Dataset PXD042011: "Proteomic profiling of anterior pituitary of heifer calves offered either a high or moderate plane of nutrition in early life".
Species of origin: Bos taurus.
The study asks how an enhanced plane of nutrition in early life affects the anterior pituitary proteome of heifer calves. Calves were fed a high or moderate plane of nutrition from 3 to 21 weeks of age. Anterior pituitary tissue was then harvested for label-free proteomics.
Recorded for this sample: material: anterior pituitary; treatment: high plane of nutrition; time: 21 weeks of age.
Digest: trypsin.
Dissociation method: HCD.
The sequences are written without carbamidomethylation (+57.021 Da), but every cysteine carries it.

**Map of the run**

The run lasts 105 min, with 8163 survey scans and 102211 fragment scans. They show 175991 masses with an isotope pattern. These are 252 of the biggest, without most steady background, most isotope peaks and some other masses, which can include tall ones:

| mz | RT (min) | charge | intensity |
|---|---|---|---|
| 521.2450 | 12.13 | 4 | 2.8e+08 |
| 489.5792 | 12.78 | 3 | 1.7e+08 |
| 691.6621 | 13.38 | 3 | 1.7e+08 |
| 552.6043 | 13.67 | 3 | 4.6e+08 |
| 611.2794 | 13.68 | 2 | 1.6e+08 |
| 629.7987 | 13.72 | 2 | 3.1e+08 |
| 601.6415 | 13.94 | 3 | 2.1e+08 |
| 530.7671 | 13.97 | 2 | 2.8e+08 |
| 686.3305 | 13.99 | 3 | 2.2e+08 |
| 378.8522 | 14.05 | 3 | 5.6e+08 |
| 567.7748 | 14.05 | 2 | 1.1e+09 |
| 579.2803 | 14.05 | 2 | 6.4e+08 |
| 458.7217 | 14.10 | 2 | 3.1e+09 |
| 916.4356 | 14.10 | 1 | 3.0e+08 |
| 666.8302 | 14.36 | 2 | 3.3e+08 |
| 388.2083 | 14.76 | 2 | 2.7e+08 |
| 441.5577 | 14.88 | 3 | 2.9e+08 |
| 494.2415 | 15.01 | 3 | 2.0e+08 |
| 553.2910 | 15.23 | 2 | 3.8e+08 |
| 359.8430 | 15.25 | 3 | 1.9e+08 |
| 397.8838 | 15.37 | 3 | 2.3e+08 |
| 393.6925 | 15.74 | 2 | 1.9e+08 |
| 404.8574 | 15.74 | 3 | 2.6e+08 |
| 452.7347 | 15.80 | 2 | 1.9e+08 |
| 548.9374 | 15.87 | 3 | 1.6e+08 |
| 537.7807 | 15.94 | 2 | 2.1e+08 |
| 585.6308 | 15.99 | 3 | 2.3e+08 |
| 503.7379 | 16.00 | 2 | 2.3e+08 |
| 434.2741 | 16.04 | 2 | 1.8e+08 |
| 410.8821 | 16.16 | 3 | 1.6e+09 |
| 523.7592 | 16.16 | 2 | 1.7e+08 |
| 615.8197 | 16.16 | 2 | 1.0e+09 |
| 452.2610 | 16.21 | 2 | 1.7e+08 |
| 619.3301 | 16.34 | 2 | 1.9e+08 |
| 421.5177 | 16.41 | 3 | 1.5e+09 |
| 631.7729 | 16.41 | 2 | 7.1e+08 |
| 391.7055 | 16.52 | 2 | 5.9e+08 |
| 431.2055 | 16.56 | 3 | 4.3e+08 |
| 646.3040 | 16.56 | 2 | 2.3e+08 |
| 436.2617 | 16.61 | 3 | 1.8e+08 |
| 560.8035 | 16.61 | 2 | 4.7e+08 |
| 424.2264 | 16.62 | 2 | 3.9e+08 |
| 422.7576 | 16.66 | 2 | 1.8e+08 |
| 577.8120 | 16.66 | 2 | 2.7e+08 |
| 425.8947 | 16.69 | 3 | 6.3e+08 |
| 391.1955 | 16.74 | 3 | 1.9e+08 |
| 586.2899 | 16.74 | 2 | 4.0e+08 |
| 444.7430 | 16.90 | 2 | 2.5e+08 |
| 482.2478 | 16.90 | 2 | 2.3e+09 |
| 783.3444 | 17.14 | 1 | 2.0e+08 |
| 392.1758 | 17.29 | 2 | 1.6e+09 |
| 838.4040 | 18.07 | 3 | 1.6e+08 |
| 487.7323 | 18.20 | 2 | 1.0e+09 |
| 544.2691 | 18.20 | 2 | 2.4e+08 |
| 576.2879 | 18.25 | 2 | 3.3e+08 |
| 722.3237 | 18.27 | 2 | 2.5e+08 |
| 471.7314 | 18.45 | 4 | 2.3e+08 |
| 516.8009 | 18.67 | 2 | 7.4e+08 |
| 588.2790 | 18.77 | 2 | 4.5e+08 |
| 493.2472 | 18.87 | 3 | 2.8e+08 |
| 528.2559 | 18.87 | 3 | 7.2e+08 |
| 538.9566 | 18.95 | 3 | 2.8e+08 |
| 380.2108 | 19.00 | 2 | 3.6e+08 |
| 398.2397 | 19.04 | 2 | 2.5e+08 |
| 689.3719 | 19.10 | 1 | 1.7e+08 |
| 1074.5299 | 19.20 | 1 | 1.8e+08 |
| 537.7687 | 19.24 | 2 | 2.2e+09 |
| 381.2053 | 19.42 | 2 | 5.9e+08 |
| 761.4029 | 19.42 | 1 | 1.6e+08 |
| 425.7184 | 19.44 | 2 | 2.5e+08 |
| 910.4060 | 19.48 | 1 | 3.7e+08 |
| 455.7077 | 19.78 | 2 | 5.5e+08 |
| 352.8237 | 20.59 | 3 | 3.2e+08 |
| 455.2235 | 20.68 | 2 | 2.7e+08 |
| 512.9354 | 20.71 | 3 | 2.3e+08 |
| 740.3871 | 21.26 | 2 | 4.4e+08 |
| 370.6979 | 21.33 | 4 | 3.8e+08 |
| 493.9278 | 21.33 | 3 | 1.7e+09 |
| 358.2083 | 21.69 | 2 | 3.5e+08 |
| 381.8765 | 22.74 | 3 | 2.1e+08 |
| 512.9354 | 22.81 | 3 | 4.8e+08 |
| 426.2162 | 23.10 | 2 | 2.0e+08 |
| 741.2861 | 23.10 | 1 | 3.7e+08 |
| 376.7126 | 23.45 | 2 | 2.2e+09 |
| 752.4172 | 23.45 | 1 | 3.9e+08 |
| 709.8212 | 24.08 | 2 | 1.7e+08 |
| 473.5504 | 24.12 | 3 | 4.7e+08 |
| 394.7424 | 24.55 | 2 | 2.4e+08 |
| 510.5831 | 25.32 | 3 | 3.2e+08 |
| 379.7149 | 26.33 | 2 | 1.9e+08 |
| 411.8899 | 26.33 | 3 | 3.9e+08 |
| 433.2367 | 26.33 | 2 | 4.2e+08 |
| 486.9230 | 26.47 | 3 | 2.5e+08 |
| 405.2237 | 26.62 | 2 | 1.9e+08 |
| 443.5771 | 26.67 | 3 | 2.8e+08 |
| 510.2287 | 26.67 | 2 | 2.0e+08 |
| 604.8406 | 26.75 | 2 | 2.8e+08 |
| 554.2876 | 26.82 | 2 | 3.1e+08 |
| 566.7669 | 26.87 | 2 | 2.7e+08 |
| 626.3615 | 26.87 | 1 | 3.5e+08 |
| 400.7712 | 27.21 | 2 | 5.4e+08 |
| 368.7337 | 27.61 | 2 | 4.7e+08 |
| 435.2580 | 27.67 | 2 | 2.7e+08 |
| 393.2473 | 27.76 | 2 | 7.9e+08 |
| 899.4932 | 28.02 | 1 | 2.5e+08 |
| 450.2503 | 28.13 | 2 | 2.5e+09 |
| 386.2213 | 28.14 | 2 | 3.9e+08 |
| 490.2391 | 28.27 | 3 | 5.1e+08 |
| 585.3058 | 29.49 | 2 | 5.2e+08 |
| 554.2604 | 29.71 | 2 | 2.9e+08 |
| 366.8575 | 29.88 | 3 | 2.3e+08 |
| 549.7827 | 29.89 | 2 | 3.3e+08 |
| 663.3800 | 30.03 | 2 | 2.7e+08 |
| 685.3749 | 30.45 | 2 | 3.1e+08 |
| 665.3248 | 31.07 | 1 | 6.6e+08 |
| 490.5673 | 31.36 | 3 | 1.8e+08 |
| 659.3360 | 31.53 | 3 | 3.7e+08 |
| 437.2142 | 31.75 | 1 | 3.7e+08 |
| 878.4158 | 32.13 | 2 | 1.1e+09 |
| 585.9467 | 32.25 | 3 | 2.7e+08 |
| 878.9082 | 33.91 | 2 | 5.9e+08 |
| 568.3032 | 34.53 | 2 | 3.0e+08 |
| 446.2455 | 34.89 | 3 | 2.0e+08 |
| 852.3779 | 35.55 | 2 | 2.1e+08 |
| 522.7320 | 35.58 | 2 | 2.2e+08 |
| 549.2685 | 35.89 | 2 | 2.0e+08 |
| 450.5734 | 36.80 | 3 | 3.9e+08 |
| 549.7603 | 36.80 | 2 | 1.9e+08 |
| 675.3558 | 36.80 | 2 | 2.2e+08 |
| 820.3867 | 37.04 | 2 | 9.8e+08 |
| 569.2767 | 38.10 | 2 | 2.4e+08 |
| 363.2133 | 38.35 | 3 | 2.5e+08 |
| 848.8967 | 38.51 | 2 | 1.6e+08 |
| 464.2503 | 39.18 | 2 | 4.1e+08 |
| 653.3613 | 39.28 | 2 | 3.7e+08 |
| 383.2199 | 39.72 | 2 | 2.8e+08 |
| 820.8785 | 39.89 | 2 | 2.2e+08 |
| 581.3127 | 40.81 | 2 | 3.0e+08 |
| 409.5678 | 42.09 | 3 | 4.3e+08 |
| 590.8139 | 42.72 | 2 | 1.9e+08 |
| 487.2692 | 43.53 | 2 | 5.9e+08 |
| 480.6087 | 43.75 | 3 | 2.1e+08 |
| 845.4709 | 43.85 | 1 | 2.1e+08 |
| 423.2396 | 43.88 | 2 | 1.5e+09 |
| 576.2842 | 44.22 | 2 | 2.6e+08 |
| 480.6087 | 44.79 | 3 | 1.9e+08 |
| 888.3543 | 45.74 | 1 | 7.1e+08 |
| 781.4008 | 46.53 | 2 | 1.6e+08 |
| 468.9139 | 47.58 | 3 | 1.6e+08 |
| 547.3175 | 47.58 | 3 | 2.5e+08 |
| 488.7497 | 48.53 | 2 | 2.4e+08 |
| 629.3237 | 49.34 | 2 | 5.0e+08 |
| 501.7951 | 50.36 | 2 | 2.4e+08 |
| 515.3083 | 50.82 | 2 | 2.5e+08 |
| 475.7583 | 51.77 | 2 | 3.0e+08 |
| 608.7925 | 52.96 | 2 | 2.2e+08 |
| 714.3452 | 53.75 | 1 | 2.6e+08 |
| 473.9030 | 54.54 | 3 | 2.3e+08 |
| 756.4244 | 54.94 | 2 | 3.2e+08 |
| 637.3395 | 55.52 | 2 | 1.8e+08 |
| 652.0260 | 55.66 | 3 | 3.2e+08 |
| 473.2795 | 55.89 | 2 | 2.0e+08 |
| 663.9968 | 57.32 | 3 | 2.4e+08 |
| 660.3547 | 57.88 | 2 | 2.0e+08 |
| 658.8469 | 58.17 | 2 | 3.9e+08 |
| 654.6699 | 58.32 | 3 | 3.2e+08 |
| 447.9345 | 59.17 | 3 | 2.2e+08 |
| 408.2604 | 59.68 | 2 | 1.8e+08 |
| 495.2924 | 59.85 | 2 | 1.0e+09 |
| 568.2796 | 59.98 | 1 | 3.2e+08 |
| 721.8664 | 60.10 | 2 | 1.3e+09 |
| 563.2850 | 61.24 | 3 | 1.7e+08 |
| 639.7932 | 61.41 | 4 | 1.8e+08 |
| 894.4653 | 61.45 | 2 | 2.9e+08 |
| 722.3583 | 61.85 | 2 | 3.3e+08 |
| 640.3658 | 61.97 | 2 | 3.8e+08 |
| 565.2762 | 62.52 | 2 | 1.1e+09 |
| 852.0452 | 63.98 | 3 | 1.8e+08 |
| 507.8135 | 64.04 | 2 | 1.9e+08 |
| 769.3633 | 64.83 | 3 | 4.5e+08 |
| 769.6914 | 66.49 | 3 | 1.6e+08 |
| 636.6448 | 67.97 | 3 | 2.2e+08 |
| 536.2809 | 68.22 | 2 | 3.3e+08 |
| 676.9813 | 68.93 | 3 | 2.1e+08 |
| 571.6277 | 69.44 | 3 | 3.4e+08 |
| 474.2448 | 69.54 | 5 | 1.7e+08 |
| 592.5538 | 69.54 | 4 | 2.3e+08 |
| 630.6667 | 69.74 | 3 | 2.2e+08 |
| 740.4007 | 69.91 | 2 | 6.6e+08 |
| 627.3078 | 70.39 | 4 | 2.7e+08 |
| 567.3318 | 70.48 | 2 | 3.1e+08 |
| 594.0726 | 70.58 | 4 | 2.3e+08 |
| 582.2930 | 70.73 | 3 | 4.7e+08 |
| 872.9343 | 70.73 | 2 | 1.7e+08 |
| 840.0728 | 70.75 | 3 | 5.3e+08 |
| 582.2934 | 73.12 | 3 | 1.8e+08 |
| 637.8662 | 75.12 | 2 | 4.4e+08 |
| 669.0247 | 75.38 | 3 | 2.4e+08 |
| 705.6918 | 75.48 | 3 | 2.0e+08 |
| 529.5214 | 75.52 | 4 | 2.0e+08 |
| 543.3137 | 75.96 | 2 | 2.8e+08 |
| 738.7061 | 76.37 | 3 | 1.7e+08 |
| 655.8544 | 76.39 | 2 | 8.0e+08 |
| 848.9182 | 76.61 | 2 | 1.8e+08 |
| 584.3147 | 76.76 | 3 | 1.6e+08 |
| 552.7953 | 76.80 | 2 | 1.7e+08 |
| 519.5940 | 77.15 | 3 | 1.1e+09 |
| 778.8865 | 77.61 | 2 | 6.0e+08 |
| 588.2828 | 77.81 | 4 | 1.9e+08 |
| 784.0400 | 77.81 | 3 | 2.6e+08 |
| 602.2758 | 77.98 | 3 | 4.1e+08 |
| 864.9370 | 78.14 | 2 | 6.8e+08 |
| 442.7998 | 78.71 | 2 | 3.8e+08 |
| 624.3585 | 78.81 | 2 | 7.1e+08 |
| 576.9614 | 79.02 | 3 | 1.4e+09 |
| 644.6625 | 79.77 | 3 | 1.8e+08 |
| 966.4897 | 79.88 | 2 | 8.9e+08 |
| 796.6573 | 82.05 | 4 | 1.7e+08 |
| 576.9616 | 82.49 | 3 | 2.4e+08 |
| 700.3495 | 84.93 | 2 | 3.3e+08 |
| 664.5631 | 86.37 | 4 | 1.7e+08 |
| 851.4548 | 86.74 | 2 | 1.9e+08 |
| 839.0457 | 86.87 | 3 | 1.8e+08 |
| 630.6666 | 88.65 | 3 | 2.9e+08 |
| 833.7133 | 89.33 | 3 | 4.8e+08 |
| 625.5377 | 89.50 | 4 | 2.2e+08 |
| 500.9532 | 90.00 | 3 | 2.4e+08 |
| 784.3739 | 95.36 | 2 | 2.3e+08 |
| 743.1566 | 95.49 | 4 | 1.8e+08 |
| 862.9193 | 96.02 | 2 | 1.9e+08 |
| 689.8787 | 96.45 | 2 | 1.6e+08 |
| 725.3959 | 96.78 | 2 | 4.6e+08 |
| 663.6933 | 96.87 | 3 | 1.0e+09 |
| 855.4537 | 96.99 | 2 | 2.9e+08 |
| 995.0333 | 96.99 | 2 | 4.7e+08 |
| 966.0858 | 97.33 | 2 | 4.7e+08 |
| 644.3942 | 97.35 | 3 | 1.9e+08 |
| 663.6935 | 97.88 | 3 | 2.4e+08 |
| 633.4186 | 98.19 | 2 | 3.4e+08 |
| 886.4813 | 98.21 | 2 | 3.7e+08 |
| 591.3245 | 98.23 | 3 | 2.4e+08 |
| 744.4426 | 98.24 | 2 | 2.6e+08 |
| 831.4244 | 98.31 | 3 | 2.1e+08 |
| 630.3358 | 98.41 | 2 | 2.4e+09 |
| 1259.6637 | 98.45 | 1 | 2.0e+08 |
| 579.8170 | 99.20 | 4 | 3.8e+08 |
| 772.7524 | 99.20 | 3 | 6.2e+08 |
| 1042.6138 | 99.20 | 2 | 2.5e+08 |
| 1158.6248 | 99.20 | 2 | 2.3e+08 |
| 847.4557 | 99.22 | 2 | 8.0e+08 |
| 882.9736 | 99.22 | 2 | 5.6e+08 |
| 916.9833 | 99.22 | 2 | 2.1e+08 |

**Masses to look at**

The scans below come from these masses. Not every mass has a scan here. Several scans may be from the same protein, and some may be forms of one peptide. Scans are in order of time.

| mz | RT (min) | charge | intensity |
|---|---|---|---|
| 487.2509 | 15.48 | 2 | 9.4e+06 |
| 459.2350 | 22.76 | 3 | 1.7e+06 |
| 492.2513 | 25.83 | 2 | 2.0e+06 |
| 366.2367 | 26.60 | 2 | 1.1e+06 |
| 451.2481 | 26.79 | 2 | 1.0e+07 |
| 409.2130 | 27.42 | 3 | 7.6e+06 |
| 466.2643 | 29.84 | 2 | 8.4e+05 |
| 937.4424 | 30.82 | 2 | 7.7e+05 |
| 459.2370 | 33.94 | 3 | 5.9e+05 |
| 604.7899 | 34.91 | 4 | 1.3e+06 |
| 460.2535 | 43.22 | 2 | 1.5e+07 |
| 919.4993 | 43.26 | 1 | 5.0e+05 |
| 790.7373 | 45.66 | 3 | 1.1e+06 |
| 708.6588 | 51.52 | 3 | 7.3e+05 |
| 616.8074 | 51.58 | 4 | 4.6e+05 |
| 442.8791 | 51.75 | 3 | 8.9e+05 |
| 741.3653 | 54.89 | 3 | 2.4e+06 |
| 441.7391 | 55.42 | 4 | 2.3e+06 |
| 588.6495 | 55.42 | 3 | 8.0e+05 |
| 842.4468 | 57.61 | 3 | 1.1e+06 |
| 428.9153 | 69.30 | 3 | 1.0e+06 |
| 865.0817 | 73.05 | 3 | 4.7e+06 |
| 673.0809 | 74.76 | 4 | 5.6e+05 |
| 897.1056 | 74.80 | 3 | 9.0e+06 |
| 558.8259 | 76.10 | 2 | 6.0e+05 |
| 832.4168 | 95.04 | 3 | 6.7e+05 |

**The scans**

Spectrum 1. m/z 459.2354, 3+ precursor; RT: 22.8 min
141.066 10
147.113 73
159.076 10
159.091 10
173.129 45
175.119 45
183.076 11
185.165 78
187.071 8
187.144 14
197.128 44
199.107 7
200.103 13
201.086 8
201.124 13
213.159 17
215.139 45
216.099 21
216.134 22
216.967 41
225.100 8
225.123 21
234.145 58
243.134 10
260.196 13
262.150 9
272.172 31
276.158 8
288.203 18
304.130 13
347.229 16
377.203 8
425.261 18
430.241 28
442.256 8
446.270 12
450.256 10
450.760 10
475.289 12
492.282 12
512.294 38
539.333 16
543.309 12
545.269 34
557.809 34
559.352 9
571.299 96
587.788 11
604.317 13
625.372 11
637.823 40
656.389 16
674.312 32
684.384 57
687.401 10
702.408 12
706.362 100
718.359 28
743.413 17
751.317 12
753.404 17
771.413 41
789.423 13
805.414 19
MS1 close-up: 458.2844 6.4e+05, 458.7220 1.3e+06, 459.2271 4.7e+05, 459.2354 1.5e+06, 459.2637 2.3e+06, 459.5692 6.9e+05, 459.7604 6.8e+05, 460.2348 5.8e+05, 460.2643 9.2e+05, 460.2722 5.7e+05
Leading candidate: TCGRFEISHIR
Confidence: 90%
Lower-ranked matches: none in contention
From: PGM2 protein (PGM2, A6QQ11)
Fragment matches: 175.12 -> y1 | 288.20 -> y2 | 425.26 -> y3 | 512.29 -> y4 | 557.81 -> y9++ | 625.37 -> y5 | 637.82 -> y10++ | 751.32 -> b6

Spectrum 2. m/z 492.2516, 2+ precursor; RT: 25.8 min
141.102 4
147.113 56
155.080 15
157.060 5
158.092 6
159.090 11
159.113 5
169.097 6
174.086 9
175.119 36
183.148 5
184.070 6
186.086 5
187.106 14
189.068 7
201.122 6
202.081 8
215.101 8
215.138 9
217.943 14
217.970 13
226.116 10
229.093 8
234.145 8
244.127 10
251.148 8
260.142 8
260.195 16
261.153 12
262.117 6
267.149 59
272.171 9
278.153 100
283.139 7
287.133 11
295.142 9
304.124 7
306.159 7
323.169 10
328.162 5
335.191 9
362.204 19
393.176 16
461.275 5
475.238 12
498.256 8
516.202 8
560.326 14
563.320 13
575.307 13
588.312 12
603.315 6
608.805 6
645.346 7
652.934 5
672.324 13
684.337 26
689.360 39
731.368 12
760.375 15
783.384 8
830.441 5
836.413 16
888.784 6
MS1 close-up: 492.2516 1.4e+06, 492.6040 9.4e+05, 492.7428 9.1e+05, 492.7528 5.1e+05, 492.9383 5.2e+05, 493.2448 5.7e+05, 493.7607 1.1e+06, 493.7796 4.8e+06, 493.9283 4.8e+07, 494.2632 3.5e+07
Leading candidate: FFNNVTNK
Confidence: 99%
Lower-ranked matches: none in contention
From: TBC1 domain family member 8B (TBC1D8B, F1MSJ6)
Fragment matches: 147.11 -> y1 | 244.13 -> y2-NH3 | 261.15 -> y2 | 267.15 -> a2 | 295.14 -> b2 | 328.16 -> internal-NNV | 362.20 -> y3 | 461.28 -> y4 | 575.31 -> y5 | 672.32 -> y6-NH3 | 689.36 -> y6 | 836.41 -> y7

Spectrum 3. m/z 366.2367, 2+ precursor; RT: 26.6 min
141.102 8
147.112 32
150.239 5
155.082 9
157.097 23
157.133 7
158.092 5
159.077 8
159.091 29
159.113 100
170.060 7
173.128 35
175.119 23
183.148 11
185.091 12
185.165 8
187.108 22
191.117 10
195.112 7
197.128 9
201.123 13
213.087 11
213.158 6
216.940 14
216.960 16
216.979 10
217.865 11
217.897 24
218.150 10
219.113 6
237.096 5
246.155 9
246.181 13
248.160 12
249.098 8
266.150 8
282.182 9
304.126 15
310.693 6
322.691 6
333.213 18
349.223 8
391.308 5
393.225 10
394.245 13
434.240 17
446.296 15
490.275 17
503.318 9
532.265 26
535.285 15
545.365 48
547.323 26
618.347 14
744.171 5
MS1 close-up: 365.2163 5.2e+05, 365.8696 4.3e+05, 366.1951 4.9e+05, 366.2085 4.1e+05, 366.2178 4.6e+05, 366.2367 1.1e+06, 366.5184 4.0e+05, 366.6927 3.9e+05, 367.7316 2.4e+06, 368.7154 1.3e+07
Leading candidate: SVVISVK
Confidence: 95%
Lower-ranked matches: none in contention
From: TBC1 domain family member 8B (TBC1D8B, F1MSJ6)
Fragment matches: 147.11 -> y1 | 159.11 -> a2 | 187.11 -> b2 | 246.18 -> y2 | 333.21 -> y3 | 446.30 -> y4 | 545.37 -> y5

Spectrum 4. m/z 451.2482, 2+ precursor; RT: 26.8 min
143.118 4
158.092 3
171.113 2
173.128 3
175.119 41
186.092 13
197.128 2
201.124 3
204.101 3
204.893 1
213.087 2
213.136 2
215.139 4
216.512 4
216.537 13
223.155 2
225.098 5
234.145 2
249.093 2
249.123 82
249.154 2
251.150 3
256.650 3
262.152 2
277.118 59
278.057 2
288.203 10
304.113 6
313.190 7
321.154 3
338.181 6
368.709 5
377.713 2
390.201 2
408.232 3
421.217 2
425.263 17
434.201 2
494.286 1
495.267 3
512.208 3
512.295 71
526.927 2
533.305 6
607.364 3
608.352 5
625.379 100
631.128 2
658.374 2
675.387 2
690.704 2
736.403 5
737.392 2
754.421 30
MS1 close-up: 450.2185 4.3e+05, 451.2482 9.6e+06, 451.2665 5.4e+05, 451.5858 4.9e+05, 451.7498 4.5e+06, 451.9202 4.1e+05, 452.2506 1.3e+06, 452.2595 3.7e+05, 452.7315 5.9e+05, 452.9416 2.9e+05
Against scan 1, the neutral mass is about 474.20 Da lighter. Recurring here: scan 1's y1, y2, y3, y4 and y5. Moved by the same mass: that scan's b6 to 277.12 (b2 here).
Leading candidate: FEISHIR
Confidence: 98%
Lower-ranked matches: none in contention
From: PGM2 protein (PGM2, A6QQ11)
Fragment matches: 158.09 -> y1-NH3 | 173.13 -> internal-IS-CO | 175.12 -> y1 | 201.12 -> internal-IS | 223.16 -> internal-HI-CO | 225.10 -> internal-SH | 249.12 -> a2 | 251.15 -> internal-HI | 256.65 -> y4++ | 277.12 -> b2 | 288.20 -> y2 | 313.19 -> y5++ | 338.18 -> internal-ISH | 368.71 -> y6-H2O++ | 377.71 -> y6++ | 390.20 -> b3 | 408.23 -> y3-NH3 | 425.26 -> y3 | 494.29 -> y4-H2O | 495.27 -> y4-NH3 | 512.30 -> y4 | 607.36 -> y5-H2O | 608.35 -> y5-NH3 | 625.38 -> y5 | 737.39 -> y6-NH3 | 754.42 -> y6

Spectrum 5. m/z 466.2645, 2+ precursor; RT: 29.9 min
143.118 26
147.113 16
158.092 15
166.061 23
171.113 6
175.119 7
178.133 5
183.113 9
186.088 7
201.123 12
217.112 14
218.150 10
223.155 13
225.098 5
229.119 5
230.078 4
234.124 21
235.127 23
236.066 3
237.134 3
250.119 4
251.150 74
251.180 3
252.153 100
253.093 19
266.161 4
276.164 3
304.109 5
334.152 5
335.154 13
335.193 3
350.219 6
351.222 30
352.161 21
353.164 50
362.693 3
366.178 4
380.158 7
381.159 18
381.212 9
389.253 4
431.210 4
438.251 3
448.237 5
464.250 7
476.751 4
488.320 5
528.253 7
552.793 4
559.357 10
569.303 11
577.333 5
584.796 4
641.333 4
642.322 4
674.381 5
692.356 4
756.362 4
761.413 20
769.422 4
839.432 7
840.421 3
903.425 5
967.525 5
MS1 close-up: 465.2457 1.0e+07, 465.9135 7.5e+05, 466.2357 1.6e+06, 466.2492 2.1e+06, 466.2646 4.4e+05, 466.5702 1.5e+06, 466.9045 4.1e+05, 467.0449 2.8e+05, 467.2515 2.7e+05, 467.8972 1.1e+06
Leading candidate: GISDAVITR
Confidence: 90%
Lower-ranked matches: none in contention
From: 2-oxoglutarate and iron-dependent oxygenase domain-containing protein 3 (OGFOD3, A0A3Q1MLK8)
Fragment matches: 143.12 -> a2 | 158.09 -> y1-NH3 | 171.11 -> b2 | 175.12 -> y1 | 276.16 -> y2 | 381.21 -> y7++ | 389.25 -> y3 | 488.32 -> y4 | 559.36 -> y5 | 674.38 -> y6 | 761.41 -> y7

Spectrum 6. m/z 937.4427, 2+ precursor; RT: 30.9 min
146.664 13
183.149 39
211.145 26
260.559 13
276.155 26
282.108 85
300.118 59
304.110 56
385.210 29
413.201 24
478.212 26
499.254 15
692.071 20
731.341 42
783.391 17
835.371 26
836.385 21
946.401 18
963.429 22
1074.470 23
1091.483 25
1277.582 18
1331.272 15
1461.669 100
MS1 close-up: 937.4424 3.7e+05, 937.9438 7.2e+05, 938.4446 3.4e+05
Leading candidate: DSPLPSSVQQGSNVSDEK
Confidence: 90%
Lower-ranked matches: none in contention
From: TBC1 domain family member 8B (TBC1D8B, F1MSJ6)
Fragment matches: 183.15 -> internal-PL-CO | 211.15 -> internal-PL | 276.16 -> y2 | 282.11 -> b3-H2O | 300.12 -> b3 | 413.20 -> b4 | 478.21 -> y4 | 731.34 -> y14++ | 783.39 -> b8 | 835.37 -> y8 | 946.40 -> y9-NH3 | 963.43 -> y9 | 1074.47 -> y10-NH3 | 1091.48 -> y10 | 1277.58 -> y12 | 1461.67 -> y14

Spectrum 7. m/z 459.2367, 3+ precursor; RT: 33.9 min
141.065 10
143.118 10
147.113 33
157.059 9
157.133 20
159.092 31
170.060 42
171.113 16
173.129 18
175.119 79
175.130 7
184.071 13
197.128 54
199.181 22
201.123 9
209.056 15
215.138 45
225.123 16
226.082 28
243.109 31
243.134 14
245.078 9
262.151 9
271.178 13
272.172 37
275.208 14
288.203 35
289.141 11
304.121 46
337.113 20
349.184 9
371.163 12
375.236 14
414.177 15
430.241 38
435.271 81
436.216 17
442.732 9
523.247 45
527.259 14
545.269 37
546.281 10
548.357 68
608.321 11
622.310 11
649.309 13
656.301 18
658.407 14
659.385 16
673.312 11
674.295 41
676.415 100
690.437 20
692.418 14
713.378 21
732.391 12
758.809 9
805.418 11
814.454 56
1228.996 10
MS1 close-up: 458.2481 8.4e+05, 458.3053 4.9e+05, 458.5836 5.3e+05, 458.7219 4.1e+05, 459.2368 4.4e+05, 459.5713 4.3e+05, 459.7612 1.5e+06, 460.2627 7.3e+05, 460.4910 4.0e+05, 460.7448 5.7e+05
Leading candidate: EFHIVQVSSSSR
Confidence: 90%
Lower-ranked matches: none in contention
From: Trafficking protein particle complex subunit 8 (TRAPPC8, A0A3Q1N5L8)
Fragment matches: 175.12 -> y1 | 262.15 -> y2 | 349.18 -> y3 | 414.18 -> b3 | 436.22 -> y4 | 523.25 -> y5 | 527.26 -> b4 | 608.32 -> b5-H2O | 622.31 -> y6

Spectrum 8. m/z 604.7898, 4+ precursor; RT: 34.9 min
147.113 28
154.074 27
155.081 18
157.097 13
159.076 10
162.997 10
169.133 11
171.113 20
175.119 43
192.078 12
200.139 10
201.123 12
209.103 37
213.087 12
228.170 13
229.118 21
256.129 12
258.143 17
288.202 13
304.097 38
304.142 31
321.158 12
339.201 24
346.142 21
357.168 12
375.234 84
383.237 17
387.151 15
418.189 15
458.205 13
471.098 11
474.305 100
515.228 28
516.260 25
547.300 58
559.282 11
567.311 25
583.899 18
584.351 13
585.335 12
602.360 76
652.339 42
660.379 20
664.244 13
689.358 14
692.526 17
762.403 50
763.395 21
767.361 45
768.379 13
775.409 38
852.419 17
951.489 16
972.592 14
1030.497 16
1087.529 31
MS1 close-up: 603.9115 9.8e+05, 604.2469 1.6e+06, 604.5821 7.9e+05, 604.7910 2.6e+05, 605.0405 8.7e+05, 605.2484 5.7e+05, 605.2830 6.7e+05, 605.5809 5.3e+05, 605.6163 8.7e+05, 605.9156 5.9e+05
Leading candidate: AHPLQLDPSSDSSNSIDGPDHVK
Confidence: 90%
Lower-ranked matches: none in contention
From: Trafficking protein particle complex subunit 8 (TRAPPC8, A0A3Q1N5L8)
Fragment matches: 147.11 -> y1 | 209.10 -> b2 | 228.17 -> y2-H2O | 339.20 -> internal-PLQ | 383.24 -> y3 | 387.15 -> internal-DPSS | 547.30 -> b5 | 567.31 -> internal-PLQLD | 652.34 -> y6 | 660.38 -> b6 | 767.36 -> y7 | 775.41 -> b7

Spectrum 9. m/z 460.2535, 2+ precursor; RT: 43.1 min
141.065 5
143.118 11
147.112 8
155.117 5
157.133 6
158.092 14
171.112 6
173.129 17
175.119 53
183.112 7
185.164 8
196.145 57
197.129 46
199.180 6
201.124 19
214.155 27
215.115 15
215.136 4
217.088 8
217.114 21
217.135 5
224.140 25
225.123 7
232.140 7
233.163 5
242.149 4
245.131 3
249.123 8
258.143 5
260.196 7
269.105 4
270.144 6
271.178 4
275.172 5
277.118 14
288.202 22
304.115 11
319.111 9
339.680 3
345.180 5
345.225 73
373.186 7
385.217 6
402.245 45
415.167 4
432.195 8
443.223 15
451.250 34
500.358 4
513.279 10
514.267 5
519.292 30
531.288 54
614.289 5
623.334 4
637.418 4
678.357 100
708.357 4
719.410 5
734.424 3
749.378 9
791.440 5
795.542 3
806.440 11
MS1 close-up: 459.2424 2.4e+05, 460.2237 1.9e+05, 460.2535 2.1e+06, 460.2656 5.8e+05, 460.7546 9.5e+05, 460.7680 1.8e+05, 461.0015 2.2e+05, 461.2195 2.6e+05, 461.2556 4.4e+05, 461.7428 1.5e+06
Leading candidate: QLFENLR
Confidence: 99%
Lower-ranked matches: none in contention
From: PGM2 protein (PGM2, A6QQ11)
Fragment matches: 158.09 -> y1-NH3 | 175.12 -> y1 | 214.16 -> a2 | 224.14 -> b2-H2O | 225.12 -> b2-NH3 | 242.15 -> b2 | 249.12 -> internal-FE-CO | 271.18 -> y2-NH3 | 277.12 -> internal-FE | 288.20 -> y2 | 339.68 -> y5++ | 385.22 -> y3-NH3 | 402.25 -> y3 | 451.25 -> parent-H2O++ | 513.28 -> y4-H2O | 514.27 -> y4-NH3 | 531.29 -> y4 | 614.29 -> b5-H2O | 678.36 -> y5 | 791.44 -> y6

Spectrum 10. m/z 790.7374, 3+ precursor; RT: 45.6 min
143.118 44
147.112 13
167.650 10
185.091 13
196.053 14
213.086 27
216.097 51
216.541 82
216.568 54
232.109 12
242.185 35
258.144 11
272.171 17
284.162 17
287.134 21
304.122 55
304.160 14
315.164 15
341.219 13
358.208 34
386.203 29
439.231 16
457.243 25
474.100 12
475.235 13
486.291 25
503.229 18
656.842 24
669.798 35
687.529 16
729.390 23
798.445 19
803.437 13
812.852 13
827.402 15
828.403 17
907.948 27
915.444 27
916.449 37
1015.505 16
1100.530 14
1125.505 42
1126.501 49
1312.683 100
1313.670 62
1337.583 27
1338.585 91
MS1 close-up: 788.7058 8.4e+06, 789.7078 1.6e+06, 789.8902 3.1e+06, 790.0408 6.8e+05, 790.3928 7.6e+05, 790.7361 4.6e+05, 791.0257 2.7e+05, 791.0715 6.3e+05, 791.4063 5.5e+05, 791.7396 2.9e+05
Leading candidate: GLSGAAVCVSGVPSEGQAEKPLEK
Confidence: 90%
Lower-ranked matches: none in contention
From: TBC1 domain family member 8B (TBC1D8B, F1MSJ6)
Fragment matches: 143.12 -> a2 | 147.11 -> y1 | 216.10 -> internal-SGA | 258.14 -> b3 | 284.16 -> internal-VPS | 287.13 -> internal-SGAA | 315.16 -> b4 | 358.21 -> a5 | 386.20 -> b5 | 439.23 -> b6-H2O | 457.24 -> b6 | 486.29 -> y4 | 656.84 -> y12++ | 907.95 -> y17++ | 1100.53 -> y22++ | 1312.68 -> y12

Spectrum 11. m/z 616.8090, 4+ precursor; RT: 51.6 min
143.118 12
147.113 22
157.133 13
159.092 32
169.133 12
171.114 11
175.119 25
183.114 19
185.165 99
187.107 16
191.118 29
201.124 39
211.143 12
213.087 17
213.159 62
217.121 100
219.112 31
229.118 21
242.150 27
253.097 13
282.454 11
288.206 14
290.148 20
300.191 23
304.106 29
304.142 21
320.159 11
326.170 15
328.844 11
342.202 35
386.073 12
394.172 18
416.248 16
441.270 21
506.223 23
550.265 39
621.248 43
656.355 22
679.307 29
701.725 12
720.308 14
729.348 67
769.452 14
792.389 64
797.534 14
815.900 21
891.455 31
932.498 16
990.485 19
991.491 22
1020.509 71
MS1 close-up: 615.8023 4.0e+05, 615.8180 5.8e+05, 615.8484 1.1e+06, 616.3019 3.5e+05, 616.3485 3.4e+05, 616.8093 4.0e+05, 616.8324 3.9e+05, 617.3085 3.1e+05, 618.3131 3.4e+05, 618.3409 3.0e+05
Leading candidate: VLKEDALPDLKTEYEVDSEDR
Confidence: 90%
Lower-ranked matches: none in contention
From: Basigin (BSG, F6RFP6)
Fragment matches: 175.12 -> y1 | 185.17 -> a2 | 213.16 -> b2 | 290.15 -> y2 | 326.17 -> internal-LPD | 506.22 -> y4 | 621.25 -> y5 | 656.36 -> b6 | 720.31 -> y6 | 769.45 -> b7

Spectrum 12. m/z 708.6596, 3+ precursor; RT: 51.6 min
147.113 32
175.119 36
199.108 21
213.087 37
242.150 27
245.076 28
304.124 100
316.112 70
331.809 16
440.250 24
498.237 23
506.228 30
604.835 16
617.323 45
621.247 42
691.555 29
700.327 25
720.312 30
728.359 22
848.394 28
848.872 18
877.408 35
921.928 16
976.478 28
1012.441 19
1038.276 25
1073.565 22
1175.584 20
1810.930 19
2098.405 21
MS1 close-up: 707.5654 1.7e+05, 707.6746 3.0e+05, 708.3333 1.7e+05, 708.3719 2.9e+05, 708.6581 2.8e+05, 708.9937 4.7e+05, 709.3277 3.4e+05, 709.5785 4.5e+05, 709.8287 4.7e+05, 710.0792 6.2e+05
Compared with scan 11, the neutral mass is about 340.25 Da lighter. Recurring here: that scan's y1, y4, y5 and y6. Shifted by that mass: that scan's b6 to 316.11 (b3 here).
Leading candidate: EDALPDLKTEYEVDSEDR
Confidence: 90%
Lower-ranked matches: none in contention
From: Basigin (BSG, F6RFP6)
Fragment matches: 175.12 -> y1 | 245.08 -> b2 | 316.11 -> b3 | 506.23 -> y4 | 621.25 -> y5 | 720.31 -> y6 | 848.39 -> y14++ | 1012.44 -> y8

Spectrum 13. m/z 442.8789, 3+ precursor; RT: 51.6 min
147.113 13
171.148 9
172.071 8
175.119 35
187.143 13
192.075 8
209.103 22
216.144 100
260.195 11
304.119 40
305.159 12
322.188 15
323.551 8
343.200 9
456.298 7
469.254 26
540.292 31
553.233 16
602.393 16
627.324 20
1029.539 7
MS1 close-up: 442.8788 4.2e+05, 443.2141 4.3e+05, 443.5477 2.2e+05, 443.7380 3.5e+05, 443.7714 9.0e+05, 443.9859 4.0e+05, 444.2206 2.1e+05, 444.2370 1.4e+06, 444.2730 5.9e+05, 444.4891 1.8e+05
Leading candidate: AHSEQFSAFFR
Confidence: 99%
Lower-ranked matches: none in contention
From: TBC1 domain family member 8B (TBC1D8B, F1MSJ6)
Fragment matches: 175.12 -> y1 | 209.10 -> b2 | 305.16 -> y2-NH3 | 322.19 -> y2 | 469.25 -> y3 | 540.29 -> y4 | 553.23 -> b5 | 627.32 -> y5

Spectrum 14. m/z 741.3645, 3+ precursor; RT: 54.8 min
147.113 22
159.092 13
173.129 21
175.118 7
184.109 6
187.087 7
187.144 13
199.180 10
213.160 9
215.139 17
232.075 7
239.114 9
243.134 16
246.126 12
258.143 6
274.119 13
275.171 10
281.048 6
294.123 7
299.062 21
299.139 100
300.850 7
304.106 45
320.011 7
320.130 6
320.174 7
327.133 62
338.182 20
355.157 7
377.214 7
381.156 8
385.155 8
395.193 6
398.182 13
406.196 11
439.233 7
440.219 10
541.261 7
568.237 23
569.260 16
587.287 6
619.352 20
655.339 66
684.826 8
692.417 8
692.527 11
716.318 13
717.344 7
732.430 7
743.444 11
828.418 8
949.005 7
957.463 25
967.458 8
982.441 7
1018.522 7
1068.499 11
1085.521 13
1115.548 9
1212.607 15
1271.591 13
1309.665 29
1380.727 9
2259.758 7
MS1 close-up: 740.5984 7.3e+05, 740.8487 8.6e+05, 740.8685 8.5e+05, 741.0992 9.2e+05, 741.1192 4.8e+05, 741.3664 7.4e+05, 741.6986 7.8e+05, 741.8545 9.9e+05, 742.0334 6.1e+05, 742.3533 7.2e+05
Leading candidate: YYLELCAPPGNSDPEQLKK
Confidence: 90%
Lower-ranked matches: none in contention
From: PGM2 protein (PGM2, A6QQ11)
Fragment matches: 147.11 -> y1 | 299.14 -> a2 | 327.13 -> b2 | 406.20 -> internal-YLE | 440.22 -> b3 | 541.26 -> a4 | 568.24 -> internal-PPGNSD | 569.26 -> b4 | 655.34 -> y12++ | 1115.55 -> y10 | 1212.61 -> y11 | 1309.67 -> y12 | 1380.73 -> y13
Probable second peptide in the scan: NPWQEYNYLQK, 2+, precursor 741.85. Ions: 275.17 -> y2 | 398.18 -> b3 | 828.42 -> y6 | 957.46 -> y7 | 1085.52 -> y8

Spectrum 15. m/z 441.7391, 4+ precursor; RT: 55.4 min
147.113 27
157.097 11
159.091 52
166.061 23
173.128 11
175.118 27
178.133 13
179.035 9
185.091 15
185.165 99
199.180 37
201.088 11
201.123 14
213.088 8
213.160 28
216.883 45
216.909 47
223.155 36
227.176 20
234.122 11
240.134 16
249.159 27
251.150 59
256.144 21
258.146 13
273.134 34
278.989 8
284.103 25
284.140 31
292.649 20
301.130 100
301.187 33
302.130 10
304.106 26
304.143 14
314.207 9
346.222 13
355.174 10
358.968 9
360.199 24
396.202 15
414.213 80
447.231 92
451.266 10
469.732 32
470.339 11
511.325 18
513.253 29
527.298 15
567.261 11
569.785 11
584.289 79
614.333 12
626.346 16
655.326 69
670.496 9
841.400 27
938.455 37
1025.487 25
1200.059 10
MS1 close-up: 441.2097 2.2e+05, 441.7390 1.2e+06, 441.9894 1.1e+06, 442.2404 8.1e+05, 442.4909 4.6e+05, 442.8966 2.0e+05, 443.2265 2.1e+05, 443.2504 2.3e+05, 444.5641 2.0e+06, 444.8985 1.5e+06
Leading candidate: VLYHLLSPWAHSANR
Confidence: 99%
Lower-ranked matches: none in contention
From: TBC1 domain family member 8B (TBC1D8B, F1MSJ6)
Fragment matches: 157.10 -> internal-SP-CO | 159.09 -> imm W | 173.13 -> internal-LS-CO | 175.12 -> y1 | 185.09 -> internal-SP | 185.17 -> a2 | 199.18 -> internal-LL-CO | 201.12 -> internal-LS | 213.16 -> b2 | 223.16 -> internal-HL-CO | 227.18 -> internal-LL | 251.15 -> internal-HL | 273.13 -> internal-YH-CO | 284.14 -> y5-NH3++ | 292.65 -> y5++ | 301.13 -> internal-YH | 314.21 -> internal-LLS | 355.17 -> internal-PWA | 360.20 -> y3 | 414.21 -> internal-LYH | 447.23 -> y4 | 451.27 -> internal-HLLS | 469.73 -> y8++ | 513.25 -> y9++ | 527.30 -> internal-LYHL | 567.26 -> y5-NH3 | 569.79 -> y10++ | 584.29 -> y5 | 655.33 -> y6 | 841.40 -> y7 | 938.46 -> y8 | 1025.49 -> y9

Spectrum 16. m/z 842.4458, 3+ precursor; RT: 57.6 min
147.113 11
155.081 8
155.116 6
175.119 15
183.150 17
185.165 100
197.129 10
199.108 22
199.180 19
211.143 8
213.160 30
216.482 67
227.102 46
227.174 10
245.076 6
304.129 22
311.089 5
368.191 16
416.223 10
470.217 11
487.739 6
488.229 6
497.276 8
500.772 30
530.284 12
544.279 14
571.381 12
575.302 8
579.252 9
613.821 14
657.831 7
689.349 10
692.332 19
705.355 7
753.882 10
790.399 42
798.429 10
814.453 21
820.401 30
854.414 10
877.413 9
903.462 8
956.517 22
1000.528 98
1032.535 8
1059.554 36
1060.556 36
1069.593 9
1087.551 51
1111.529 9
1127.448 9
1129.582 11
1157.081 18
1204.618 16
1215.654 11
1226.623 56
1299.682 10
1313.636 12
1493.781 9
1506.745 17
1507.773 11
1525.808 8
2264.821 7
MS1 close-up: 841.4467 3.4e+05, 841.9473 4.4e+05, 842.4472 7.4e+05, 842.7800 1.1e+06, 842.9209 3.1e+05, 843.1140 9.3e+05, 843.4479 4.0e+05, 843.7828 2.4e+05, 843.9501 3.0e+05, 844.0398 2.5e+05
Leading candidate: VIPSQEHLQGPLPEPITNGEIEK
Confidence: 90%
Lower-ranked matches: none in contention
From: Na(+)/H(+) exchange regulatory cofactor NHE-RF1 (NHERF1, Q3SZK8)
Fragment matches: 147.11 -> y1 | 155.08 -> internal-GP | 183.15 -> internal-IP-CO | 185.17 -> a2 | 199.11 -> internal-PE-CO | 211.14 -> internal-IP | 213.16 -> b2 | 227.10 -> internal-PE | 500.77 -> y9++ | 575.30 -> y5 | 579.25 -> internal-PSQEH | 613.82 -> y11++ | 689.35 -> y6 | 692.33 -> internal-PSQEHL | 790.40 -> y7 | 903.46 -> y8 | 1000.53 -> y9 | 1032.54 -> b9 | 1060.56 -> b20-NH3++ | 1129.58 -> y10 | 1157.08 -> y21++ | 1204.62 -> y22-H2O++ | 1226.62 -> y11 | 1299.68 -> b12 | 1493.78 -> y14 | 1507.77 -> b14-H2O | 1525.81 -> b14

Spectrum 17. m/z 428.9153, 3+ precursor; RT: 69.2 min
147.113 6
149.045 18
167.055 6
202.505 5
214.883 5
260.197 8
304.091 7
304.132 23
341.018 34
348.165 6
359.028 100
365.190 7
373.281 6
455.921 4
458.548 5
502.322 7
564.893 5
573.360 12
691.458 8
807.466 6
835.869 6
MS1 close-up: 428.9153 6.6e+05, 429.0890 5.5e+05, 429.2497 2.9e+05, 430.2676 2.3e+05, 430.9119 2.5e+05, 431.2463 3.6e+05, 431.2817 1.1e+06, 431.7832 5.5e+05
Leading candidate: LNHLSFAELLK
Confidence: 99%
Lower-ranked matches: none in contention
From: Trafficking protein particle complex subunit 8 (TRAPPC8, A0A3Q1N5L8)
Fragment matches: 147.11 -> y1 | 260.20 -> y2 | 348.17 -> b3-NH3 | 365.19 -> b3 | 373.28 -> y3 | 502.32 -> y4 | 573.36 -> y5 | 807.47 -> y7

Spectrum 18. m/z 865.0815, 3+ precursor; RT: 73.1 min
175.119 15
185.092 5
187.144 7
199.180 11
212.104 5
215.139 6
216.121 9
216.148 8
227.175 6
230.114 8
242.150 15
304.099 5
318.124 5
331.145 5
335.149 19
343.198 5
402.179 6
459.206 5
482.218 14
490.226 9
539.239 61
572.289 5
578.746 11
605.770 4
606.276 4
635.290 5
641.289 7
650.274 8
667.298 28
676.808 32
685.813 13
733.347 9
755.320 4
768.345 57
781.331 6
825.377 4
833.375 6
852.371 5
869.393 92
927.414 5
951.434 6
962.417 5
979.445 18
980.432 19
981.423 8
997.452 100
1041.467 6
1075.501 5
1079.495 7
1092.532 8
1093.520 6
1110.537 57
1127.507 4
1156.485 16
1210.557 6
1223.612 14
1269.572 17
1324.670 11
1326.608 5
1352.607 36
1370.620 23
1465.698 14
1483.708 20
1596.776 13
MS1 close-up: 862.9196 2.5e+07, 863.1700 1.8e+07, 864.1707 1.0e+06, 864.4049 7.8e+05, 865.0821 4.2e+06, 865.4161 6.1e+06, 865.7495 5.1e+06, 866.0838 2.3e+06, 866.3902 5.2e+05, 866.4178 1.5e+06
Leading candidate: AAMGAGISHMNDLTIIQTTQGFCR
Confidence: 99%
Lower-ranked matches: none in contention
From: PGM2 protein (PGM2, A6QQ11)
Fragment matches: 175.12 -> y1 | 187.14 -> internal-LT-CO | 199.18 -> internal-II-CO | 212.10 -> internal-QT-H2O | 215.14 -> internal-LT | 227.18 -> internal-II | 230.11 -> internal-QT | 242.15 -> internal-IQ | 318.12 -> y2-NH3 | 331.15 -> b4 | 335.15 -> y2 | 343.20 -> internal-IQT | 402.18 -> b5 | 459.21 -> b6 | 482.22 -> y3 | 490.23 -> y8-H2O++ | 539.24 -> y4 | 572.29 -> b7 | 578.75 -> b12++ | 635.29 -> b13++ | 650.27 -> y5-NH3 | 667.30 -> y5 | 676.81 -> b14-H2O++ | 685.81 -> b14++ | 733.35 -> b15-H2O++ | 768.35 -> y6 | 852.37 -> y7-NH3 | 869.39 -> y7 | 927.41 -> b10 | 979.45 -> y8-H2O | 980.43 -> y8-NH3 | 997.45 -> y8 | 1041.47 -> b11 | 1092.53 -> y9-H2O | 1093.52 -> y9-NH3 | 1110.54 -> y9 | 1156.49 -> b12 | 1223.61 -> y10 | 1269.57 -> b13 | 1324.67 -> y11 | 1352.61 -> b14-H2O | 1370.62 -> b14 | 1465.70 -> b15-H2O | 1483.71 -> b15 | 1596.78 -> b16

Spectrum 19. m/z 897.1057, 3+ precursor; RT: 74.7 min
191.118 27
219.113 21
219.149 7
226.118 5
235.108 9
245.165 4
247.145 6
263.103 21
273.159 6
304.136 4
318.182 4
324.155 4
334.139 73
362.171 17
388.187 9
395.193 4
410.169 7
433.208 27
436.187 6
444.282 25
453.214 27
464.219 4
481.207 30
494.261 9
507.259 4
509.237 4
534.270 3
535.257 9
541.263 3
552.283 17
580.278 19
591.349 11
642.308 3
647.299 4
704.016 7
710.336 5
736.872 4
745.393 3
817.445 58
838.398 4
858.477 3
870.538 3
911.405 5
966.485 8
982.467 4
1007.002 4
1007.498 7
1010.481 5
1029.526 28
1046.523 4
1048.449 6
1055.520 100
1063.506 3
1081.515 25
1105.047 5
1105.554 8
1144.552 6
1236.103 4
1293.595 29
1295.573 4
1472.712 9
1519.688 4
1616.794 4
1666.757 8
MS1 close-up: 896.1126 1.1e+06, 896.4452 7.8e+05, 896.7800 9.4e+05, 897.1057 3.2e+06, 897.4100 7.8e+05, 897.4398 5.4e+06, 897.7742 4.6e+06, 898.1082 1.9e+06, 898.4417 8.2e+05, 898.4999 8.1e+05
Leading candidate: AFDFVPPEAVSEQKDPDPEFPTVK
Confidence: 90%
Lower-ranked matches: none in contention
From: PGM2 protein (PGM2, A6QQ11)
Fragment matches: 191.12 -> a2 | 219.11 -> b2 | 219.15 -> internal-FV-CO | 235.11 -> internal-FD-CO | 247.15 -> internal-FV | 263.10 -> internal-FD | 324.16 -> internal-PPE | 334.14 -> b3 | 362.17 -> internal-DFV | 395.19 -> internal-PPEA | 410.17 -> internal-FDF | 444.28 -> y4 | 453.21 -> a4 | 481.21 -> b4 | 494.26 -> internal-PPEAV | 509.24 -> internal-FDFV | 552.28 -> a5 | 580.28 -> b5 | 591.35 -> y5 | 817.45 -> y7 | 1007.00 -> y18++ | 1007.50 -> y18++ iso1 | 1029.53 -> y9 | 1046.52 -> y19-H2O++ | 1055.52 -> y19++ | 1105.05 -> y20++ | 1105.55 -> y20++ iso1 | 1144.55 -> y10 | 1236.10 -> y22++ | 1616.79 -> y14

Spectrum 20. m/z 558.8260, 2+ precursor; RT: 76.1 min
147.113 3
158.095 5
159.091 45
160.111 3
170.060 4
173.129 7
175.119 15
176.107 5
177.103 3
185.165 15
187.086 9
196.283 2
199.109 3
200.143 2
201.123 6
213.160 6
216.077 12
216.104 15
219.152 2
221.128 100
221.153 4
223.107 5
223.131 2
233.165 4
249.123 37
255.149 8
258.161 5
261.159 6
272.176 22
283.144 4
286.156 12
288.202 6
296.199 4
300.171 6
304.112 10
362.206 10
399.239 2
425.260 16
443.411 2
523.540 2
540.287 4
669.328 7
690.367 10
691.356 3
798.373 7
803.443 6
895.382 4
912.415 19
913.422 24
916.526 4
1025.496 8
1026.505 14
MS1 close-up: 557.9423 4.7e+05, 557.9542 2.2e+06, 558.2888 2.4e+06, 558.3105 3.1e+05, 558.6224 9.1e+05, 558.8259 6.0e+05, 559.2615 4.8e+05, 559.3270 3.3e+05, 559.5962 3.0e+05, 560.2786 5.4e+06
Leading candidate: LSLLMAEALR
Confidence: 90%
Lower-ranked matches: none in contention
From: FAM20C golgi associated secretory pathway kinase (FAM20C, A0A3Q1N5X6)
Fragment matches: 173.13 -> a2 | 175.12 -> y1 | 201.12 -> b2 | 288.20 -> y2 | 296.20 -> b3-H2O | 803.44 -> y7 | 916.53 -> y8
Probable second peptide in the scan: TFLVWINEEDHLR, 3+, precursor 557.95. Ions: 249.12 -> b2 | 362.21 -> b3 | 425.26 -> y3 | 540.29 -> y4 | 669.33 -> y5 | 798.37 -> y6 | 912.42 -> y7 | 1025.50 -> y8

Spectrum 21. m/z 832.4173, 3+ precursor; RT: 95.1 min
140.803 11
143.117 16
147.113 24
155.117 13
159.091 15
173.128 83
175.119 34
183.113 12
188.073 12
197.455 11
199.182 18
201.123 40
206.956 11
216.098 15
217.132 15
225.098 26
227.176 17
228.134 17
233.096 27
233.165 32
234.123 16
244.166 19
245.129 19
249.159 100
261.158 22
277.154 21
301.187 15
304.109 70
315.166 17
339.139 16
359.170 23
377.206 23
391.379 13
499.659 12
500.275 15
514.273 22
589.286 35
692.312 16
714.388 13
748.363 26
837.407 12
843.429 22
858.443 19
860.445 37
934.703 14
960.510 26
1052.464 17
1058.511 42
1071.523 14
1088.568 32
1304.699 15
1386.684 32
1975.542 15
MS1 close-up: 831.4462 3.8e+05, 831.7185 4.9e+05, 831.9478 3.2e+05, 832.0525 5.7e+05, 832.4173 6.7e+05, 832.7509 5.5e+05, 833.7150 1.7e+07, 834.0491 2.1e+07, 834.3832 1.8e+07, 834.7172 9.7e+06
Leading candidate: YLEDFITNITNISQETVHTTR
Confidence: 90%
Lower-ranked matches: none in contention
From: Exocyst complex component (EXOC6, F1N005)
Fragment matches: 175.12 -> y1 | 249.16 -> a2 | 277.15 -> b2 | 315.17 -> internal-NIS | 514.27 -> y4 | 714.39 -> y6 | 843.43 -> y7 | 1058.51 -> y9 | 1386.68 -> y12

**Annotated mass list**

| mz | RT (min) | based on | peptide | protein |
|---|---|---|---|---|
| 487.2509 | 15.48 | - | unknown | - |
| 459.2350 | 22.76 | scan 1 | TCGRFEISHIR | PGM2 |
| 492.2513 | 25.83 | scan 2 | FFNNVTNK | TBC1D8B |
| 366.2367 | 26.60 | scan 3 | SVVISVK | TBC1D8B |
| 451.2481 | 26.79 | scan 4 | FEISHIR | PGM2 |
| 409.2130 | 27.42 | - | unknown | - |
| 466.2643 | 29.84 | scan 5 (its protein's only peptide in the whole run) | GISDAVITR | OGFOD3 (rests on one peptide) |
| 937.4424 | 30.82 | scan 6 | DSPLPSSVQQGSNVSDEK | TBC1D8B |
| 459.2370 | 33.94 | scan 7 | EFHIVQVSSSSR | TRAPPC8 |
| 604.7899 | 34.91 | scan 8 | AHPLQLDPSSDSSNSIDGPDHVK | TRAPPC8 |
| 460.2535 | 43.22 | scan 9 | QLFENLR | PGM2 |
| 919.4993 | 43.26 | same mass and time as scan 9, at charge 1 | QLFENLR | PGM2 |
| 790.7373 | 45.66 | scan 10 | GLSGAAVCVSGVPSEGQAEKPLEK | TBC1D8B |
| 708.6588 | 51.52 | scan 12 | EDALPDLKTEYEVDSEDR | BSG |
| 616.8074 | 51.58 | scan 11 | VLKEDALPDLKTEYEVDSEDR | BSG |
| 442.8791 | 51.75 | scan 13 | AHSEQFSAFFR | TBC1D8B |
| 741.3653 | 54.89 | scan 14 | YYLELCAPPGNSDPEQLKK | PGM2 |
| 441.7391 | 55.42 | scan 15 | VLYHLLSPWAHSANR | TBC1D8B |
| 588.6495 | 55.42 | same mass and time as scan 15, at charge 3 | VLYHLLSPWAHSANR | TBC1D8B |
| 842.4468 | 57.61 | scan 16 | VIPSQEHLQGPLPEPITNGEIEK | NHERF1 |
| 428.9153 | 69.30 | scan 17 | LNHLSFAELLK | TRAPPC8 |
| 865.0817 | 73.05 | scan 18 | AAMGAGISHMNDLTIIQTTQGFCR | PGM2 |
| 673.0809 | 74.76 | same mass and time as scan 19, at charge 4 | AFDFVPPEAVSEQKDPDPEFPTVK | PGM2 |
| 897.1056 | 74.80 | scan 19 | AFDFVPPEAVSEQKDPDPEFPTVK | PGM2 |
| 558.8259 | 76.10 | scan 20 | LSLLMAEALR | FAM20C |
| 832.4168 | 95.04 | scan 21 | YLEDFITNITNISQETVHTTR | EXOC6 |

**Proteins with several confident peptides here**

- Scans 1, 4, 9, 14, 18 and 19: 6 peptides of PGM2 protein (PGM2, A6QQ11). These scans cover residues 79-102, 284-307, 507-513, 524-534 and 583-601 of its 627 residues.
- Scans 2, 3, 6, 10, 13 and 15: 6 peptides of TBC1 domain family member 8B (TBC1D8B, F1MSJ6). These scans cover residues 282-292, 358-364, 709-734, 845-859 and 1042-1065 of its 1121 residues.
- Scans 7, 8 and 17: 3 peptides of Trafficking protein particle complex subunit 8 (TRAPPC8, A0A3Q1N5L8). These scans cover residues 34-44, 298-320 and 1119-1130 of its 1435 residues.
- Scans 11 and 12: 2 peptides of Basigin (BSG, F6RFP6). These scans cover residues 110-130 of its 320 residues.